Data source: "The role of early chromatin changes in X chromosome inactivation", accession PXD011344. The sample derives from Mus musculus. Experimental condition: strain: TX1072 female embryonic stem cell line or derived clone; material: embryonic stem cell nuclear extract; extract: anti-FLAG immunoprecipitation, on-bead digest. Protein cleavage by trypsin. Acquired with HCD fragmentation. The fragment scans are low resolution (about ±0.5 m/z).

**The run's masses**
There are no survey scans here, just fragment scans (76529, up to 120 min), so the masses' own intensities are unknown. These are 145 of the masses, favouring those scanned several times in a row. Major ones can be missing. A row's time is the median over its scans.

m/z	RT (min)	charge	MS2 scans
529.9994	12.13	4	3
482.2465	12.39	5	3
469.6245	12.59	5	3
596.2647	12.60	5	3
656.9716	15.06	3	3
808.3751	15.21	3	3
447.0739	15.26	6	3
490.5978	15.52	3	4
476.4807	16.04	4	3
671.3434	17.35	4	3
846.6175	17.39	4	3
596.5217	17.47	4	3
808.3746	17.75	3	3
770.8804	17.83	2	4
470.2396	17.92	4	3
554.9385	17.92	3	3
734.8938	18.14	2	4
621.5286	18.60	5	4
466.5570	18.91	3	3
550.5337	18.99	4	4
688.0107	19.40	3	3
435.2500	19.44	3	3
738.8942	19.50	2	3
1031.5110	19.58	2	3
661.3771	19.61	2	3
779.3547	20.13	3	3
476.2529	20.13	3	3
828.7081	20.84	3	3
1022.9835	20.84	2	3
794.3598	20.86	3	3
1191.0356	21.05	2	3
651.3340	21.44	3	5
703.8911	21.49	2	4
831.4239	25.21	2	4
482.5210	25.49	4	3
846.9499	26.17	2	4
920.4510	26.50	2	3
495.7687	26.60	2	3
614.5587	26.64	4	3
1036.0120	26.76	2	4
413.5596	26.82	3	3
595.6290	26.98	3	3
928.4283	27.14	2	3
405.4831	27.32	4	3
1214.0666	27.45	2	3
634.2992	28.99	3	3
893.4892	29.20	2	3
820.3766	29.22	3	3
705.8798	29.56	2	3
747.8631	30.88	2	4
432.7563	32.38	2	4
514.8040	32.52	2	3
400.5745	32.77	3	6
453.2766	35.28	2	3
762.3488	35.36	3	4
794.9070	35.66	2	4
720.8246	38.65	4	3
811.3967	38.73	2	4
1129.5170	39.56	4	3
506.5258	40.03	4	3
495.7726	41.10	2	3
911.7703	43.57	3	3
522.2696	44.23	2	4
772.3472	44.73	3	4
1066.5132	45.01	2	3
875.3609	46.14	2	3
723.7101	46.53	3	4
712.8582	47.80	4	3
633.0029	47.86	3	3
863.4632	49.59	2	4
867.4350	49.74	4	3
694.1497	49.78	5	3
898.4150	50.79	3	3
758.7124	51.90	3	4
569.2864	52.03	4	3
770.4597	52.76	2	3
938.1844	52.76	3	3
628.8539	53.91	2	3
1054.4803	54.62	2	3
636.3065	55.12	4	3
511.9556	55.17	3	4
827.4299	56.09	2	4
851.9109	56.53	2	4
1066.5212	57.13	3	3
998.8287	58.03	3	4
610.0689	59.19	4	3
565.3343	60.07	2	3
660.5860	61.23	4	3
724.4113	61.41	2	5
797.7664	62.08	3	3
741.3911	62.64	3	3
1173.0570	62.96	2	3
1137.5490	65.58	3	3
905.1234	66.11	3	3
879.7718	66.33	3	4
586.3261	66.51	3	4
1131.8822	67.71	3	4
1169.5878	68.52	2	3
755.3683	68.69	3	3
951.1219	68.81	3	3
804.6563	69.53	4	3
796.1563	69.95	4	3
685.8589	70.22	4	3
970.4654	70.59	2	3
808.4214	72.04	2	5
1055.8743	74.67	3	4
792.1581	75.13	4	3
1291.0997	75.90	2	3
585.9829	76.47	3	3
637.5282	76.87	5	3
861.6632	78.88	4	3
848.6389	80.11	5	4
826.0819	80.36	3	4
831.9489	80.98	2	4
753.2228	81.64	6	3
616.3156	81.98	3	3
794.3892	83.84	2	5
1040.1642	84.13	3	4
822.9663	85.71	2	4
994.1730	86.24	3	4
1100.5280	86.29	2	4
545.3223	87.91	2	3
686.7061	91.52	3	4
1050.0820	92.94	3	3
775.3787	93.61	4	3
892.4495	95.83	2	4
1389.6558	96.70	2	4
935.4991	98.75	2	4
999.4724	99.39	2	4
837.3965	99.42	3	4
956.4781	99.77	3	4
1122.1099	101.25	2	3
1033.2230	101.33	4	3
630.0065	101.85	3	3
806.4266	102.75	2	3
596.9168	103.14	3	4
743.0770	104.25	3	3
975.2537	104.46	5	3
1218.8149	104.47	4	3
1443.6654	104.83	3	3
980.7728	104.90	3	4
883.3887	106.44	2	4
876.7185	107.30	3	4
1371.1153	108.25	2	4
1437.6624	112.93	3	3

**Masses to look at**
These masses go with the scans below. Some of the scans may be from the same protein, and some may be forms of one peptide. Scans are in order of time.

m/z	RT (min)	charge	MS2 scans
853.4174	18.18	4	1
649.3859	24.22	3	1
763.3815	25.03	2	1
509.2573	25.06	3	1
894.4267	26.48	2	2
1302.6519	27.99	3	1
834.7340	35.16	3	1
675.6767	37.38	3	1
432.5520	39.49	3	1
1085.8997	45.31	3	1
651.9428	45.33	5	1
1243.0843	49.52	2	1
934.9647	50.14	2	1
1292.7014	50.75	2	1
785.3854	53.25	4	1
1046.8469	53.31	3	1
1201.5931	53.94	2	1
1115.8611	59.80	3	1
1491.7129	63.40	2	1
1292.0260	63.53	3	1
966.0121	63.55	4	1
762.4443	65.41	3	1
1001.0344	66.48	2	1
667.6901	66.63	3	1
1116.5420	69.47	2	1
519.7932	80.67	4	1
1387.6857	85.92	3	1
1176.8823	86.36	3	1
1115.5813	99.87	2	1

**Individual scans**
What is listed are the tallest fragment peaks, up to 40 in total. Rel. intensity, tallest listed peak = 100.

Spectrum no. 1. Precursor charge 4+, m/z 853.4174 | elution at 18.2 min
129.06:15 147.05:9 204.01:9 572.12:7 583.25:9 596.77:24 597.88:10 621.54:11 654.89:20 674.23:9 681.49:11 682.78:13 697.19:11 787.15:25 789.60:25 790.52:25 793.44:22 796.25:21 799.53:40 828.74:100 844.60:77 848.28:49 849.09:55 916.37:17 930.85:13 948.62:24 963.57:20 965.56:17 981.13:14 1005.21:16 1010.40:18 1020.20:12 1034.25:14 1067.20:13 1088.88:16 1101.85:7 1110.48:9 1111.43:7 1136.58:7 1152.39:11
Candidate: TGSHAEPLARGDPGDQVKVEGSSTASSGSQLAEGK, very likely, 90%
Fragment ions:
y1-H2O 129.06
y1 147.05
y2 204.01
b6 583.25
b12²⁺ 596.77
b14²⁺ 674.23
b20³⁺ 682.78
y8 789.60
b8 793.44
b17²⁺ 844.60
prec-H2O⁴⁺ 849.09
y10 963.57
b30³⁺ 965.56
y31³⁺ 1010.40
y23²⁺ 1110.48

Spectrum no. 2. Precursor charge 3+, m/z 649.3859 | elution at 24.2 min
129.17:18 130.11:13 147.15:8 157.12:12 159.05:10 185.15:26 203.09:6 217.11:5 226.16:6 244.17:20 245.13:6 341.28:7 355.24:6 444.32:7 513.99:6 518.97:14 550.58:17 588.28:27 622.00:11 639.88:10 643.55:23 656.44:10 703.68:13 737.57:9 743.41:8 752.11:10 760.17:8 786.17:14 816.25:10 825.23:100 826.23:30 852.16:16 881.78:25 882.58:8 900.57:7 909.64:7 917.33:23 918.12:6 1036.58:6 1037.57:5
Candidate: LALPSRPGLEKKPDSLPK, very likely, 90%
Fragment ions:
y1-H2O 129.17
y1 147.15
a2 157.12
b2 185.15
y2-H2O 226.16
y2 244.17
y4 444.32
y15³⁺ 550.58
y16³⁺ 588.28
prec-H2O³⁺ 643.55
y6 656.44
b14-NH3²⁺ or b14-H2O²⁺ 743.41
b14²⁺ 752.11
y15²⁺ 825.23
b16²⁺ 852.16
y16²⁺ 881.78
b17²⁺ 900.57
y17²⁺ 917.33

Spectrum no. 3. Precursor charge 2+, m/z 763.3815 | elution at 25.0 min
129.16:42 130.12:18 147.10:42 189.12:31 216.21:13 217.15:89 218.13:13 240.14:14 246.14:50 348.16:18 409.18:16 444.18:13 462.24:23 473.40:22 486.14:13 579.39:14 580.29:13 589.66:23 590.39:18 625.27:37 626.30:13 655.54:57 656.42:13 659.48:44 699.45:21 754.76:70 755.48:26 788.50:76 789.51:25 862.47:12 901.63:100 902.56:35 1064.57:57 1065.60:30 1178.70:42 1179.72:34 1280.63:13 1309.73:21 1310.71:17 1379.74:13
Candidate: SEMNYIEGEKVVK, near certain, 99%
Fragment ions:
y1-H2O 129.16
y1 147.10
a2 189.12
b2 217.15
y2 246.14
b3 348.16
b4-H2O 444.18
b4 462.24
y4 473.40
b5 625.27
b5+i 626.30
y11²⁺ 655.54
y6 659.48
prec-H2O²⁺ 754.76
y7 788.50
y7+i 789.51
y8 901.63
y8+i 902.56
y9 1064.57
y9+i 1065.60
y10 1178.70
y10+i 1179.72
b11 1280.63
y11 1309.73
y11+i 1310.71
b12 1379.74

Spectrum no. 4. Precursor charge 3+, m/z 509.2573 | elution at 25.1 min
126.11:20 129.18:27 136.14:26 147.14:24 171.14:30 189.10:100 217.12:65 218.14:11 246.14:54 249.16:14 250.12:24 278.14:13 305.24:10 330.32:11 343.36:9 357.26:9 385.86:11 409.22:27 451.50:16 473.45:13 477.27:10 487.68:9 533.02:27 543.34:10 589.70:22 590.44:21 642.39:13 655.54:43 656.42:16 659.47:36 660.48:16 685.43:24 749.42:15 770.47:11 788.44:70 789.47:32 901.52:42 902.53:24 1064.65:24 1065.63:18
Same neutral mass as scan 3, in a different charge state and at about the same time. Recurring here: scan 3's y1, y2, y4, y6, y7, y8, y9 and y11²⁺.
Candidate: SEMNYIEGEKVVK, near certain, 99%
Fragment ions:
y1-H2O 129.18
Y immonium 136.14
y1 147.14
a2 189.10
b2 217.12
y2 246.14
y6²⁺ 330.32
y7-H2O²⁺ 385.86
y8²⁺ 451.50
y4 473.45
y9²⁺ 533.02
y10²⁺ 589.70
y6-NH3 642.39
y11²⁺ 655.54
y6 659.47
y6+i 660.48
y7-H2O 770.47
y7 788.44
y7+i 789.47
y8 901.52
y8+i 902.53
y9 1064.65
y9+i 1065.63

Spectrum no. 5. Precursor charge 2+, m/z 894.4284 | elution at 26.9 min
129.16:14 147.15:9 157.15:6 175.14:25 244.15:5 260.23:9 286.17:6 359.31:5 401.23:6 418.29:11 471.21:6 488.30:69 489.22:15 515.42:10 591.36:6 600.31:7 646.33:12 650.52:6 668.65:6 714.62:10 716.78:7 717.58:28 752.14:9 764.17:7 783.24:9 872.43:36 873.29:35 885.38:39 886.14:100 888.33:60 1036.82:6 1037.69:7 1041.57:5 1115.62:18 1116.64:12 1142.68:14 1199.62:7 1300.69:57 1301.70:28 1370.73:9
Candidate: RESDGTPGGLASLENER, very likely, 90%
Fragment ions:
a1 129.16
y1-H2O 157.15
y1 175.14
y3-NH3 401.23
y3 418.29
b4-NH3 471.21
b4 488.30
b4+i 489.22
b6 646.33
y15²⁺ 752.14
prec-H2O²⁺ 885.38
b11 1041.57
y11 1142.68
y13 1300.69
y13+i 1301.70
b14 1370.73

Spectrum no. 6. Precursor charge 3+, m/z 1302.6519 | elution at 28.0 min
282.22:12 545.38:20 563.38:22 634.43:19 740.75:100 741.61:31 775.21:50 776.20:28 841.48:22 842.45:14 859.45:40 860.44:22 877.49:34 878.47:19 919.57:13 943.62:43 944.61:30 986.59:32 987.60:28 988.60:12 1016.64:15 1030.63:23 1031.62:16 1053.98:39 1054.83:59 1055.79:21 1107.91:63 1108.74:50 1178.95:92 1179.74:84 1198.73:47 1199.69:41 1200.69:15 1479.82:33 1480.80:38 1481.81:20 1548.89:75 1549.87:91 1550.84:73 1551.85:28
Candidate: not identified

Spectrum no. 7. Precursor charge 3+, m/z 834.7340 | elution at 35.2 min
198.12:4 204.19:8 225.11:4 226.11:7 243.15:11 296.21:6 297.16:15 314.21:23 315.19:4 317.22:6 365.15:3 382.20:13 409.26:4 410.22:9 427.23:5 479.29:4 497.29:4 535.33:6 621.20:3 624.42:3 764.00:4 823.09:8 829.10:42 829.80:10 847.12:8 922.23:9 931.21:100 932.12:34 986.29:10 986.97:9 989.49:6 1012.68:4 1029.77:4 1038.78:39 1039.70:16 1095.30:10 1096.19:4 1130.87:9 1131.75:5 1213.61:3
Candidate: QNAISQPASGSTFSHHSMVSMLGK, very likely, 90%
Fragment ions:
y2 204.19
b2-H2O 225.11
b2-NH3 226.11
b2 243.15
b3-H2O 296.21
b3-NH3 297.16
b3 314.21
y3 317.22
b4-H2O 409.26
b4-NH3 410.22
b4 427.23
b5-NH3 497.29
y5 535.33
y18³⁺ 621.20
b6-H2O 624.42
prec-H2O³⁺ 829.10
y16²⁺ 847.12
y18-H2O²⁺ 922.23
y18²⁺ 931.21
y9 989.49
y20²⁺ 1038.78
y21²⁺ 1095.30
y22²⁺ 1130.87
y11 1213.61

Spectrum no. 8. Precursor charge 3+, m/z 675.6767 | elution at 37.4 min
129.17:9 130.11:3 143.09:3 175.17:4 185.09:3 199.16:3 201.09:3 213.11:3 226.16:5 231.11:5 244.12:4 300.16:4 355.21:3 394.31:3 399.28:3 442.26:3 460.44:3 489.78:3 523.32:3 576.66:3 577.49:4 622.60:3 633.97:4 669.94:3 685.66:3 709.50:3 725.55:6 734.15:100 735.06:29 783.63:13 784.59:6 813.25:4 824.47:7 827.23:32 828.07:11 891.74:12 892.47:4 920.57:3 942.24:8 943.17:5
Candidate: AATESVPCNPSPLQGELRR, near certain, 99%
Fragment ions:
b2 143.09
y1 175.17
b3-H2O 226.16
b3 244.12
b4-H2O 355.21
b5-H2O 442.26
y11²⁺ 633.97
y13²⁺ 734.15
y14²⁺ 783.63
y15²⁺ 827.23
y16²⁺ 891.74
y17²⁺ 942.24

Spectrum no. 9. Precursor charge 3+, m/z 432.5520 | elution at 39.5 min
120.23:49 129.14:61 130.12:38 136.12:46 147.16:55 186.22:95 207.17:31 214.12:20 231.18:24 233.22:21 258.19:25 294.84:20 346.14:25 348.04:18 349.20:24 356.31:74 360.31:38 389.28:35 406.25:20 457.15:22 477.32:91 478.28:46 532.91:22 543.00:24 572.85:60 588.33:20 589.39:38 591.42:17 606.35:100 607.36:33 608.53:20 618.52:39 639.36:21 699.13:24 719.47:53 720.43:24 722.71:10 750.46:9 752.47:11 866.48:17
Candidate: NVESFLEACRK, near certain, 99%
Fragment ions:
F immonium 120.23
y1-H2O 129.14
y1 147.16
a2 186.22
b2 214.12
y5-H2O²⁺ 294.84
b6²⁺ 346.14
y6²⁺ 360.31
y3 406.25
y4 477.32
y9-H2O²⁺ 532.91
y5-H2O 588.33
y10²⁺ 591.42
y5 606.35
y5+i 607.36
y6 719.47
y6+i 720.43
y7 866.48

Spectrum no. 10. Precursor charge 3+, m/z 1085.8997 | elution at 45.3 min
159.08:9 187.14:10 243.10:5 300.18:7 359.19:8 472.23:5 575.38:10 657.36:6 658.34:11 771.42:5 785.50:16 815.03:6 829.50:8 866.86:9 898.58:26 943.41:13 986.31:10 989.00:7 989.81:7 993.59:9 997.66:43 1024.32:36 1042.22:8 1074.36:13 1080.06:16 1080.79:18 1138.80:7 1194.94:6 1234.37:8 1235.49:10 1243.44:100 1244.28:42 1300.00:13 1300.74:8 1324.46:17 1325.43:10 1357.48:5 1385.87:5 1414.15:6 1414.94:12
Candidate: SVLEGGDIPLQGLSGLKRPSSSASTKDSESPR, very likely, 90%
Fragment ions:
a2 159.08
b2 187.14
b3 300.18
y3 359.19
y5 575.38
b7 658.34
b8 771.42
y24³⁺ 829.50
y25³⁺ 866.86
y28³⁺ 943.41
y29³⁺ 986.31
y19²⁺ 989.00
y30³⁺ 1024.32
y21²⁺ 1074.36
prec-H2O³⁺ 1080.06
y23²⁺ 1194.94
y24²⁺ 1243.44
y25²⁺ 1300.00
y26²⁺ 1357.48
y27²⁺ 1385.87
y28²⁺ 1414.15

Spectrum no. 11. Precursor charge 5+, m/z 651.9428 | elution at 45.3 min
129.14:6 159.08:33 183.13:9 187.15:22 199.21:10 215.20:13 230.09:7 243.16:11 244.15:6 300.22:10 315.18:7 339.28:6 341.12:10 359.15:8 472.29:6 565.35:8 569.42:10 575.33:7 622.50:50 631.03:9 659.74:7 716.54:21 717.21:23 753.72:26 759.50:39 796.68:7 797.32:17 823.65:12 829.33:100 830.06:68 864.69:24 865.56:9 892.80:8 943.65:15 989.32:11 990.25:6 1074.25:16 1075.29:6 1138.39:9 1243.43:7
The same neutral mass as scan 10, in a different charge state and at about the same time. The peaks in common include that scan's b2, b3, y3, y5, y21²⁺, y24²⁺ and y24³⁺.
Candidate: SVLEGGDIPLQGLSGLKRPSSSASTKDSESPR, very likely, 90%
Fragment ions:
a2 159.08
b2 187.15
b4²⁺ 215.20
b3 300.22
y3-H2O 341.12
y3 359.15
y5 575.33
y18³⁺ 631.03
y19³⁺ 659.74
y21³⁺ 716.54
y22³⁺ 759.50
y24³⁺ 829.33
y19²⁺ or y9-NH3 989.32
y21²⁺ 1074.25
y22²⁺ 1138.39
y24²⁺ 1243.43

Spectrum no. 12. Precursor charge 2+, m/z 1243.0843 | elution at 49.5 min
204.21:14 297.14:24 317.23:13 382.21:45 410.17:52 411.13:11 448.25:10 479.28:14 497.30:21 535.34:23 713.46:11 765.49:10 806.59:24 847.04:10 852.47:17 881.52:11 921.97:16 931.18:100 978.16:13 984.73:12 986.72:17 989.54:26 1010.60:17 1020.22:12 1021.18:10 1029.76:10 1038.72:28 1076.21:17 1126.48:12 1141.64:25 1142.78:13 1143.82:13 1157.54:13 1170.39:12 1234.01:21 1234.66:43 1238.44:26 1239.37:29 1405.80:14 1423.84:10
Against scan 7, this peptide measures about 17.03 Da lighter. The peaks in common include scan 7's y2, y3, y5, y9, y16²⁺, y18²⁺ and y20²⁺. Shifted by that mass: that scan's b3 to 297.14, b4 to 410.17.
Candidate: [Gln->pyro-Glu]-QNAISQPASGSTFSHHSMVSMLGK, near certain, 99%
Fragment ions:
y2 204.21
b3 297.14
y3 317.23
a4 382.21
b4 410.17
b4+i 411.13
y4 448.25
b5-H2O 479.28
b5 497.30
y5 535.34
y7 765.49
y16²⁺ 847.04
y8 852.47
y18-H2O²⁺ 921.97
y18²⁺ 931.18
y9 989.54
y20²⁺ 1038.72
y10 1126.48
b22²⁺ 1141.64
prec-H2O²⁺ 1234.01

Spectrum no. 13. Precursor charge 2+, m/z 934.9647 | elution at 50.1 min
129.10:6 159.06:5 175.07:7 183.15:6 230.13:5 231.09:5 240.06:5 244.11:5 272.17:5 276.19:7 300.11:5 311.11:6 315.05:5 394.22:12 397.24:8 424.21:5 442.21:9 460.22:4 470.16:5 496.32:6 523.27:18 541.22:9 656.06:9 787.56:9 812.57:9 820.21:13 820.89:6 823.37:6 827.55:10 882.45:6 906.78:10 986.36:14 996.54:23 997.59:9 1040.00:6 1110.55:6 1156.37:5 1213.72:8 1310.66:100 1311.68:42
Candidate: AATESVPCNPSPLQGELR, very likely, 90%
Fragment ions:
y1 175.07
b3 244.11
b5-H2O 442.21
b5 460.22
b6-H2O 541.22
y12²⁺ or b7 656.06
y7 812.57
y8-NH3 882.45
y9 996.54
y9+i 997.59
y10 1110.55
y11 1213.72
y12 1310.66
y12+i 1311.68

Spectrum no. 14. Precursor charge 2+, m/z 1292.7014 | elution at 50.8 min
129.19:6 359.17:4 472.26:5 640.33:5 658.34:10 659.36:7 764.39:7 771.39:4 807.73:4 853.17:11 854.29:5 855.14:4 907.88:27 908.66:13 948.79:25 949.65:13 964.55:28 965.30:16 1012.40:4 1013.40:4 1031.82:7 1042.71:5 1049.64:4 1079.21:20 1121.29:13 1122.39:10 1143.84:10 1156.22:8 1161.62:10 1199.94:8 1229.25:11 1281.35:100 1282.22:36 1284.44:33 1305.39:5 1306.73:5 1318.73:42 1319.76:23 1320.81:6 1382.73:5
Relative to scan 10, the neutral mass is about 671.29 Da lighter. The peaks in common include that scan's b7 and b8. Moved by the same mass, divided by the ion's charge: scan 10's y24²⁺ to 907.88 (y18²⁺ here).
Candidate: SVLEGGDIPLQGLSGLKRPSSSASTK, very likely, 90%
Fragment ions:
y1-H2O 129.19
b7-H2O 640.33
b7 658.34
y8 764.39
b8 771.39
y18²⁺ 907.88
y19²⁺ or b10-NH3 964.55
y11 1161.62
y24²⁺ 1199.94

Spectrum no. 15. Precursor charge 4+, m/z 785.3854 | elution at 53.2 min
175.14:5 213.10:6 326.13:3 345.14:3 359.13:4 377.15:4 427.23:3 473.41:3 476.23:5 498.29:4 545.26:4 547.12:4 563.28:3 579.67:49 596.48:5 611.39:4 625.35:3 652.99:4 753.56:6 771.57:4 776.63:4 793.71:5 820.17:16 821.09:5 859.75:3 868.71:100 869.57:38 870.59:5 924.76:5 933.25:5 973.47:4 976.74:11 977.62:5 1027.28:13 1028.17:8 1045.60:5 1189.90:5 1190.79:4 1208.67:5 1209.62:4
Candidate: MSSAVSPTPDITSEPPGYIYSSNFHAVKR, near certain, 99%
Fragment ions:
y1 175.14
b4-H2O 359.13
b4 377.15
y4 473.41
b5 476.23
b6-H2O 545.26
b6 563.28
y15³⁺ 579.67
y13²⁺ 771.57
y14²⁺ 820.17
y15²⁺ 868.71
y16²⁺ 933.25
b10 973.47
y17²⁺ 976.74
y18²⁺ 1027.28
y9 1045.60
y21²⁺ 1189.90
y10 1208.67
y10+i 1209.62

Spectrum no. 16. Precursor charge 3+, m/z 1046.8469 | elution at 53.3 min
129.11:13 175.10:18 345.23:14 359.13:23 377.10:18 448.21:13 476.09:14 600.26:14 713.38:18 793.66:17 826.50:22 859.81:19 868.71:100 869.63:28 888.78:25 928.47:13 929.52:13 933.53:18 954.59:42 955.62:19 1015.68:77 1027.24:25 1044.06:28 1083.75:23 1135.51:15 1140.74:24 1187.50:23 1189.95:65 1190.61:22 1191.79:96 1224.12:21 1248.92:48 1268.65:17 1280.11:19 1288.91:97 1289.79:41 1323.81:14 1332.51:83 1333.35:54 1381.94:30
Same neutral mass as scan 15, in a different charge state and at about the same time. Recurring here: scan 15's b4, b5, y1, y15²⁺, y18²⁺ and y21²⁺.
Candidate: MSSAVSPTPDITSEPPGYIYSSNFHAVKR, very likely, 90%
Fragment ions:
y1 175.10
b4-H2O 359.13
b4 377.10
a5 448.21
b5 476.09
y21³⁺ 793.66
y15²⁺ 868.71
y24³⁺ 888.78
y18²⁺ 1027.24
y19²⁺ 1083.75
b12 1187.50
y21²⁺ 1189.95
y10-H2O 1190.61
b23²⁺ 1191.79
y23-NH3²⁺ or y23-H2O²⁺ 1280.11
y23²⁺ 1288.91
y24²⁺ 1332.51
y25²⁺ 1381.94

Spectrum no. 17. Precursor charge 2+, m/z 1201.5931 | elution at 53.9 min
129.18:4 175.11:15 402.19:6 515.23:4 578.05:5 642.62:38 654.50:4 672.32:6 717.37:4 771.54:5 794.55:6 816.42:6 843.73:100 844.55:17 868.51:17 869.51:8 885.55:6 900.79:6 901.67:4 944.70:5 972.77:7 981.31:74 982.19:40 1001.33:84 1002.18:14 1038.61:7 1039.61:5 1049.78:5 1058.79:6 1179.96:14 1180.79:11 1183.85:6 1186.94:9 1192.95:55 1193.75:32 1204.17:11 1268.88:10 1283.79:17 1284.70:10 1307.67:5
Candidate: SAQDLSDVSTDEVGIPLRNTER, very likely, 90%
Fragment ions:
y1 175.11
b4 402.19
b5 515.23
y11²⁺ 642.62
b7 717.37
y6-NH3 771.54
b8 816.42
y15²⁺ 843.73
y7-NH3 868.51
y7-NH3+i 869.51
y17²⁺ 944.70
y18²⁺ 1001.33
y9-NH3 1038.61
y9-NH3+i 1039.61
y19²⁺ 1058.79
prec-H2O²⁺ 1192.95
y11 1283.79
y11+i 1284.70

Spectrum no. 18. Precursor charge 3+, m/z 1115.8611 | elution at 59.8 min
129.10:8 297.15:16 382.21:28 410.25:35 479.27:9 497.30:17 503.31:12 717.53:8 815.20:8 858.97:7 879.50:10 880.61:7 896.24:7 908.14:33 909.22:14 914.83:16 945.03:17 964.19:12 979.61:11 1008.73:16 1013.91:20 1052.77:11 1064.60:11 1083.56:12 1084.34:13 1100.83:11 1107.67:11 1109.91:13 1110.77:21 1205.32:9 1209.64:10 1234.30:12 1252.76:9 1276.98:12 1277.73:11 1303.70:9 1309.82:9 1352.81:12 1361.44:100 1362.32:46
Against scan 12, the neutral mass is about 860.41 Da heavier. The peaks in common include scan 12's b3, b4 and b5. Moved by the same mass, divided by the ion's charge: scan 12's y2 to 1064.60 (y11 here), y16²⁺ to 1276.98 (y25²⁺ here), y18²⁺ to 1361.44 (y27²⁺ here).
Candidate: [Gln->pyro-Glu]-QNAISQPASGSTFSHHSMVSMLGKGFGDVGEAK, very likely, 90%
Fragment ions:
y1-H2O 129.10
b3 297.15
a4 382.21
b4 410.25
b5-H2O 479.27
b5 497.30
y5 503.31
y9 879.50
y9+i 880.61
y27³⁺ 908.14
y29³⁺ 979.61
y11 1064.60
prec-H2O³⁺ 1109.91
y23²⁺ 1205.32
b24²⁺ 1234.30
y25²⁺ 1276.98
y26-H2O²⁺ 1303.70
y27²⁺ 1361.44

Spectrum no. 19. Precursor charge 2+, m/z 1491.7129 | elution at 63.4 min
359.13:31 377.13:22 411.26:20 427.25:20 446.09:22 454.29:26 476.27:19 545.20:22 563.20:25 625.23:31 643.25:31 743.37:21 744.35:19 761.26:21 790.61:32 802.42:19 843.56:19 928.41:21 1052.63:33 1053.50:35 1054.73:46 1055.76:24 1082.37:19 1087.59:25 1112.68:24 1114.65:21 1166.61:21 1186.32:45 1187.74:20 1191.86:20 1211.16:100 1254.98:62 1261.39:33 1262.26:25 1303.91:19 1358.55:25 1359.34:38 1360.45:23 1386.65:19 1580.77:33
Compared with scan 15, the neutral mass is about 156.10 Da lighter. Shared peaks include that scan's b4, b5 and b6. Shifted by that mass, divided by the ion's charge: that scan's y10 to 1052.63 (y9 here), y15²⁺ to 790.61 (y14²⁺ here).
Candidate: MSSAVSPTPDITSEPPGYIYSSNFHAVK, very likely, 90%
Fragment ions:
b4-H2O 359.13
b4 377.13
y4 454.29
b5 476.27
b6-H2O 545.20
b6 563.20
b8-H2O 743.37
b8 761.26
y14²⁺ 790.61
y7 802.42
y9 1052.63
b12 1187.74
y24²⁺ 1303.91

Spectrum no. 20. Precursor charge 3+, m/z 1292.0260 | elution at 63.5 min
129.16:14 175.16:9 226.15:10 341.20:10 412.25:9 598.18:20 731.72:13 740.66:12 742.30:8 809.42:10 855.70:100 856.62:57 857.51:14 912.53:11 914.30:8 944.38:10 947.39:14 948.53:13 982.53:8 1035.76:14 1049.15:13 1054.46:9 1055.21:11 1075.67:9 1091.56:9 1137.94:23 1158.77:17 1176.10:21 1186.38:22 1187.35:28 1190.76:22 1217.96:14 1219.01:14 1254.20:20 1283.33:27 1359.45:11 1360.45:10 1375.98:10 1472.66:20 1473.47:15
Candidate: ATAAPTAASSTPPPEGATPQPGVHNLPVPTLFGTVKPAPK picked at isotope +1, toss-up, 40%; else ATAAPTAASSTPPPEGATPQPGVHN[Deamidated]LPVPTLFGTVKPAPK, long shot, 15%
The extra dalton could be deamidation or an isotope peak.
Fragment ions for the leading candidate:
y1-H2O 129.16
b3-H2O or y2-H2O 226.15
y4 or b5 412.25
y7 740.66
b9 742.30
b11-H2O 912.53
y9 944.38
y11 1158.77
y36³⁺ or b37³⁺ 1187.35
y29²⁺ 1472.66

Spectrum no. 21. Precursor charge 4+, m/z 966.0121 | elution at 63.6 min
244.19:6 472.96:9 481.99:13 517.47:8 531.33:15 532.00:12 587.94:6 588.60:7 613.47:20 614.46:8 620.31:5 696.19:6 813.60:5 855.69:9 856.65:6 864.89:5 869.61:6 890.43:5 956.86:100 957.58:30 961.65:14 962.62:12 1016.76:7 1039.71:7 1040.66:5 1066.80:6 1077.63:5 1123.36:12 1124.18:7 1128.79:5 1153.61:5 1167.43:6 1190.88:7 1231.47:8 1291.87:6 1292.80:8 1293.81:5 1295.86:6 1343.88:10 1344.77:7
Candidate: RVGLAHISQVISEVDGNRVTLSQENTQDSLPLQQK picked at isotope +1, likely, 75%; else RVGLAHISQVISEVDGN[Deamidated]RVTLSQENTQDSLPLQQK, long shot, 5%
The extra dalton could be deamidation or an isotope peak.
Fragment ions for the leading candidate:
b9-H2O²⁺ 472.96
b9²⁺ 481.99
b10²⁺ 531.33
b11²⁺ 587.94
y5 613.47
y5+i 614.46
y7 813.60
y15²⁺ 864.89
b18-H2O²⁺ 957.58
prec-H2O⁴⁺ 961.65
b20²⁺ 1066.80
b21²⁺ 1123.36
y20²⁺ 1128.79
y24²⁺ 1343.88

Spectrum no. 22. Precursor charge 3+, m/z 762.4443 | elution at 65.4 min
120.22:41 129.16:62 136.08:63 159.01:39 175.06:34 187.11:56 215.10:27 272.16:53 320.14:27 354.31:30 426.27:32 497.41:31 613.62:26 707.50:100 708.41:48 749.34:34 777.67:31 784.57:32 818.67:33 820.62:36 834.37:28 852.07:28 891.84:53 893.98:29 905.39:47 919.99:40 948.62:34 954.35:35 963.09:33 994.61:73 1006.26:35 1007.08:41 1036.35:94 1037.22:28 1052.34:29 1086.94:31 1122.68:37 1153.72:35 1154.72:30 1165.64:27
Candidate: ITYVVRPGP[Oxidation]GLPAGALPLAGPPR, long shot, 25%; else ITYVVRP[Oxidation]GPGLPAGALPLAGPPR, long shot, 25%; else ITYVVRPGPGLP[Oxidation]AGALPLAGPPR, long shot, 25%
The fragments leave the site open.
Fragment ions for the leading candidate:
Y immonium 136.08
y1 175.06
a2 187.11
b2 215.10
y2 272.16
y7²⁺ 354.31
y4 426.27
y5 497.41
y7 707.50
y7+i 708.41
y17²⁺ 777.67
y8 820.62
y9 891.84
y19²⁺ 905.39
y10 948.62
y21²⁺ 1036.35
y22²⁺ 1086.94

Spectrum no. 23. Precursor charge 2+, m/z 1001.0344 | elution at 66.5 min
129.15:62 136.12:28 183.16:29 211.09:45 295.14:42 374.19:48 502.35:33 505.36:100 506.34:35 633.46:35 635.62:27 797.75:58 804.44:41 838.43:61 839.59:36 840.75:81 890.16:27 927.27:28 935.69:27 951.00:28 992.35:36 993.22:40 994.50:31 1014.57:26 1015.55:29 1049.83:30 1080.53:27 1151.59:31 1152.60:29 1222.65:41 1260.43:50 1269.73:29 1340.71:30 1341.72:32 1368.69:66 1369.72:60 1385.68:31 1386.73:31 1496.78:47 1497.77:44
Candidate: TRQFGTFPGNYVKPLYL, near certain, 99%
Fragment ions:
Y immonium 136.12
y2 295.14
y4 505.36
y4+i 506.34
y5 633.46
b11²⁺ 635.62
b7 838.43
b7+i 839.59
b16²⁺ 935.69
y16²⁺ 951.00
prec-H2O²⁺ 992.35
b11 1269.73
b12 1368.69
b12+i 1369.72
b13 1496.78
b13+i 1497.77

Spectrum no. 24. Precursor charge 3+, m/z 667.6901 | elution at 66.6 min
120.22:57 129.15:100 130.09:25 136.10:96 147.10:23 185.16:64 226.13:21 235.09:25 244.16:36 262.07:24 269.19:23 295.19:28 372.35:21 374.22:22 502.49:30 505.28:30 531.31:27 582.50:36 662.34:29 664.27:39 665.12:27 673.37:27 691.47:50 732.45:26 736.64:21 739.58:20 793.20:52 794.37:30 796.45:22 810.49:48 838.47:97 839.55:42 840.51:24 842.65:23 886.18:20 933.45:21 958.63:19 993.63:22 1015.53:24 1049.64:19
The same neutral mass as scan 23, at another charge and at about the same time. Shared peaks include that scan's b7, y2 and y4.
Candidate: TRQFGTFPGNYVKPLYL, very likely, 90%
Fragment ions:
F immonium 120.22
Y immonium 136.10
y2 295.19
y4 505.28
y10²⁺ 582.50
b6-H2O 673.37
b6 691.47
y6 732.45
a7 810.49
b7 838.47
b7+i 839.55

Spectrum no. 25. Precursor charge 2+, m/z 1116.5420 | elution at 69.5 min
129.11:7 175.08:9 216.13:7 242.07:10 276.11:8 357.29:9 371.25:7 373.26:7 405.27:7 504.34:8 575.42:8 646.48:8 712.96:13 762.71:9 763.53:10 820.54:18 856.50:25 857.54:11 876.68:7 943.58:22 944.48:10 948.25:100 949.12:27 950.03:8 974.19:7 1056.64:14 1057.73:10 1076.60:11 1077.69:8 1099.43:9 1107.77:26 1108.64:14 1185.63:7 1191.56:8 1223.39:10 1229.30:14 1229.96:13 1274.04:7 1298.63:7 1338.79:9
Candidate: QLMSQSQDEELSPLAAVETR, near certain, 99%
Fragment ions:
y1 175.08
b2 242.07
y2 276.11
b3 373.26
y3 405.27
y4 504.34
y5 575.42
y6 646.48
y8 856.50
y8+i 857.54
y9 943.58
y9+i 944.48
y10 1056.64
y10+i 1057.73
prec-H2O²⁺ 1107.77
y11 1185.63

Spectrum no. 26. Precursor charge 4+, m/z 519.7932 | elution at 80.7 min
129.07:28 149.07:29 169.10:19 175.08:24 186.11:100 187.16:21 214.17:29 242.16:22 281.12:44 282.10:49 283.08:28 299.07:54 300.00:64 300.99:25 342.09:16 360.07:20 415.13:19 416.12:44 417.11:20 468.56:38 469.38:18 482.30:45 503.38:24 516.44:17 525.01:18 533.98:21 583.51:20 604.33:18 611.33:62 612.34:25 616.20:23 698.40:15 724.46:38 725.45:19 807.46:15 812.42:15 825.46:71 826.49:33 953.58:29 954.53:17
Candidate: NVQDIKNVVLQTLEGHLR, near certain, 99%
Fragment ions:
y1 175.08
a2 186.11
b2 214.17
b3 342.09
y4 482.30
y9-H2O²⁺ 525.01
y9²⁺ 533.98
y10²⁺ 583.51
y5 611.33
y5+i 612.34
b6 698.40
y6 724.46
y6+i 725.45
y7-H2O 807.46
b7 812.42
y7 825.46
y8 953.58
y8+i 954.53

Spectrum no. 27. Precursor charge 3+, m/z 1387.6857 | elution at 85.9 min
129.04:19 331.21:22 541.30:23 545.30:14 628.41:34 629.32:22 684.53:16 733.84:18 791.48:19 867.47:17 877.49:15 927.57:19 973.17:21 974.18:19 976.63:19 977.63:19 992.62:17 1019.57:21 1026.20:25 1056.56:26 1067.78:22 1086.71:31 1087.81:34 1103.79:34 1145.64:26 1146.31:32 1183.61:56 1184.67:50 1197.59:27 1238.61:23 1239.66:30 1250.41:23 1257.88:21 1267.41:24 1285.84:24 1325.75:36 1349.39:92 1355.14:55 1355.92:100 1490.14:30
Candidate: RQAFTPSSTMMEVFLQEKPPAVATSTAAPPPPS[Phospho]SPLPSK, toss-up, 50%; else RQAFTPSSTMMEVFLQEKPPAVATSTAAPPPPSS[Phospho]PLPSK, long shot, 30%
The fragments leave the site open.
Fragment ions for the leading candidate:
y1-H2O or a1 129.04
y3 331.21
y5 541.30
b10-H2O²⁺ 545.30
y6 628.41
b12²⁺ 684.53
b13²⁺ 733.84
y21-H3PO4²⁺ or b9 976.63
b17²⁺ 992.62
b18²⁺ 1056.56
y10 1086.71
b33-H3PO4³⁺ 1146.31
y11 1183.61
y11+i 1184.67
b11 1238.61
y13 1325.75
prec-H3PO4³⁺ 1355.14
b28²⁺ 1490.14

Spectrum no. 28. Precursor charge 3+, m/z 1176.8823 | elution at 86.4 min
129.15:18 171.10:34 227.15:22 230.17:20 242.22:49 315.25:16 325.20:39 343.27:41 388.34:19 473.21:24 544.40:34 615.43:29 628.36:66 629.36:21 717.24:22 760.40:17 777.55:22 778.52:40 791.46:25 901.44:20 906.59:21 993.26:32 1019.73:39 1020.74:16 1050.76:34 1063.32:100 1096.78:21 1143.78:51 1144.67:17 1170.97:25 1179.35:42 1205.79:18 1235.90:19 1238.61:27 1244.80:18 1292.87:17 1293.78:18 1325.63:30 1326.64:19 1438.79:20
Candidate: LGATPEMDEDLAWDSDNDSSSSSVLQYAGVLKK, near certain, 99%
Fragment ions:
y1-H2O 129.15
b2 171.10
b3 242.22
a4 315.25
b4-H2O 325.20
b4 343.27
y3 388.34
y5 544.40
y6 615.43
y15²⁺ 777.55
y7 778.52
y8 906.59
y19²⁺ 993.26
y9 1019.73
y9+i 1020.74
y20²⁺ 1050.76
y29³⁺ 1063.32
y30³⁺ 1096.78
y21²⁺ 1143.78
prec-H2O³⁺ 1170.97
y22²⁺ 1179.35
y11 1205.79
y23²⁺ 1235.90
y12 1292.87

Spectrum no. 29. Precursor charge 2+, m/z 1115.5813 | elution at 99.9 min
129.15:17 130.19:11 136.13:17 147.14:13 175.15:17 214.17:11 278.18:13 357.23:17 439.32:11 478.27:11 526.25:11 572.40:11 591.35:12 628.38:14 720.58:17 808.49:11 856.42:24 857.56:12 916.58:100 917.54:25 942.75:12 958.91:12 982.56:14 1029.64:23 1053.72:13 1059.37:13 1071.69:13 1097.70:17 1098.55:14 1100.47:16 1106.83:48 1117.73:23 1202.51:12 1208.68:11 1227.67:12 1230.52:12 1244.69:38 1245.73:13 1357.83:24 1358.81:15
Candidate: QLDVSSNELQSLPVELCSLR, very likely, 90%
Fragment ions:
y1 175.15
a2 214.17
b3 357.23
b4-NH3 439.32
y4 478.27
b5-NH3 526.25
y5 591.35
y6 720.58
b8-NH3 856.42
b8-NH3+i 857.56
y8 916.58
y8+i 917.54
y9 1029.64
prec-H2O²⁺ 1106.83
y11-NH3 1227.67
y11 1244.69
y11+i 1245.73
y12 1357.83
y12+i 1358.81

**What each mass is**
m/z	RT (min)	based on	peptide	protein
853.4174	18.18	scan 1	TGSHAEPLARGDPGDQVKVEGSSTASSGSQLAEGK	FAM120A
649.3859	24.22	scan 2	LALPSRPGLEKKPDSLPK	Uncharacterized protein C19orf47 homolog (Q8R3Y5) (or a close relative)
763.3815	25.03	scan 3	SEMNYIEGEKVVK	Sorbs1
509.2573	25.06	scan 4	SEMNYIEGEKVVK	Sorbs1
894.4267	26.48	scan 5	RESDGTPGGLASLENER	Sorbs1
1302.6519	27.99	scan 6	not assigned	-
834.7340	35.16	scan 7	QNAISQPASGSTFSHHSMVSMLGK	Ubap2l
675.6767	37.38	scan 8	AATESVPCNPSPLQGELRR	Uncharacterized protein C19orf47 homolog (Q8R3Y5)
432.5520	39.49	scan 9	NVESFLEACRK	Lrch4
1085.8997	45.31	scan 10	SVLEGGDIPLQGLSGLKRPSSSASTKDSESPR	a variant or close relative of Sorbs1
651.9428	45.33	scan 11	SVLEGGDIPLQGLSGLKRPSSSASTKDSESPR	a variant or close relative of Sorbs1
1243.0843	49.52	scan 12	[Gln->pyro-Glu]-QNAISQPASGSTFSHHSMVSMLGK	Ubap2l
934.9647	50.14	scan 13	AATESVPCNPSPLQGELR	Uncharacterized protein C19orf47 homolog (Q8R3Y5)
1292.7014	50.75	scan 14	SVLEGGDIPLQGLSGLKRPSSSASTK	Sorbs1
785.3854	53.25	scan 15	MSSAVSPTPDITSEPPGYIYSSNFHAVKR	a variant or close relative of Sorbs1
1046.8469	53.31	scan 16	MSSAVSPTPDITSEPPGYIYSSNFHAVKR	a variant or close relative of Sorbs1
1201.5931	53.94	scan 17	SAQDLSDVSTDEVGIPLRNTER	Sorbs1
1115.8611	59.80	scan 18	[Gln->pyro-Glu]-QNAISQPASGSTFSHHSMVSMLGKGFGDVGEAK	Ubap2l
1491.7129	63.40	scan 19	MSSAVSPTPDITSEPPGYIYSSNFHAVK	a variant or close relative of Sorbs1
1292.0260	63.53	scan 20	ATAAPTAASSTPPPEGATPQPGVHNLPVPTLFGTVKPAPK picked at isotope +1 (only a guess)	Zc3h4, if the peptide is right
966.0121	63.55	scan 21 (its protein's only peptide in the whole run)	RVGLAHISQVISEVDGNRVTLSQENTQDSLPLQQK picked at isotope +1 (uncertain)	Cdc6, if the peptide is right (rests on one peptide)
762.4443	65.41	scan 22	ITYVVRPGP[Oxidation]GLPAGALPLAGPPR (only a guess)	Ltbp1, if the peptide is right
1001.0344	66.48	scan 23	TRQFGTFPGNYVKPLYL	Sorbs1
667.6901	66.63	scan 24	TRQFGTFPGNYVKPLYL	Sorbs1
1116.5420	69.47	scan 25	QLMSQSQDEELSPLAAVETR	Cep97
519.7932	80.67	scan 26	NVQDIKNVVLQTLEGHLR	Flot2
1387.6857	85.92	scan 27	RQAFTPSSTMMEVFLQEKPPAVATSTAAPPPPS[Phospho]SPLPSK (site uncertain)	Ubap2l
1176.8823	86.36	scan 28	LGATPEMDEDLAWDSDNDSSSSSVLQYAGVLKK	Uncharacterized protein C19orf47 homolog (Q8R3Y5)
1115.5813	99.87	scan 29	QLDVSSNELQSLPVELCSLR	Lrch4

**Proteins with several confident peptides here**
- Scans 2, 8, 13 and 28: 4 peptides of Uncharacterized protein C19orf47 homolog (Q8R3Y5). These scans cover residues 105-123, 255-287 and 323-340 of its 413 residues. 1 of the peptides could also come from a close relative.
- Scans 3, 4, 5, 10, 11, 14, 15, 16, 17, 19, 23 and 24: 8 peptides of Sorbin and SH3 domain-containing protein 1 (Sorbs1, Q62417) or of its close relatives.
- Scans 7, 12, 18 and 27: 3 peptides of Ubiquitin-associated protein 2-like (Ubap2l, Q80X50). These scans cover residues 341-373 and 441-479 of its 1107 residues.
- Scans 9 and 29: 2 peptides of Leucine-rich repeat and calponin homology domain-containing protein 4 (Lrch4, Q921G6). These scans cover residues 163-182 and 600-610 of its 680 residues.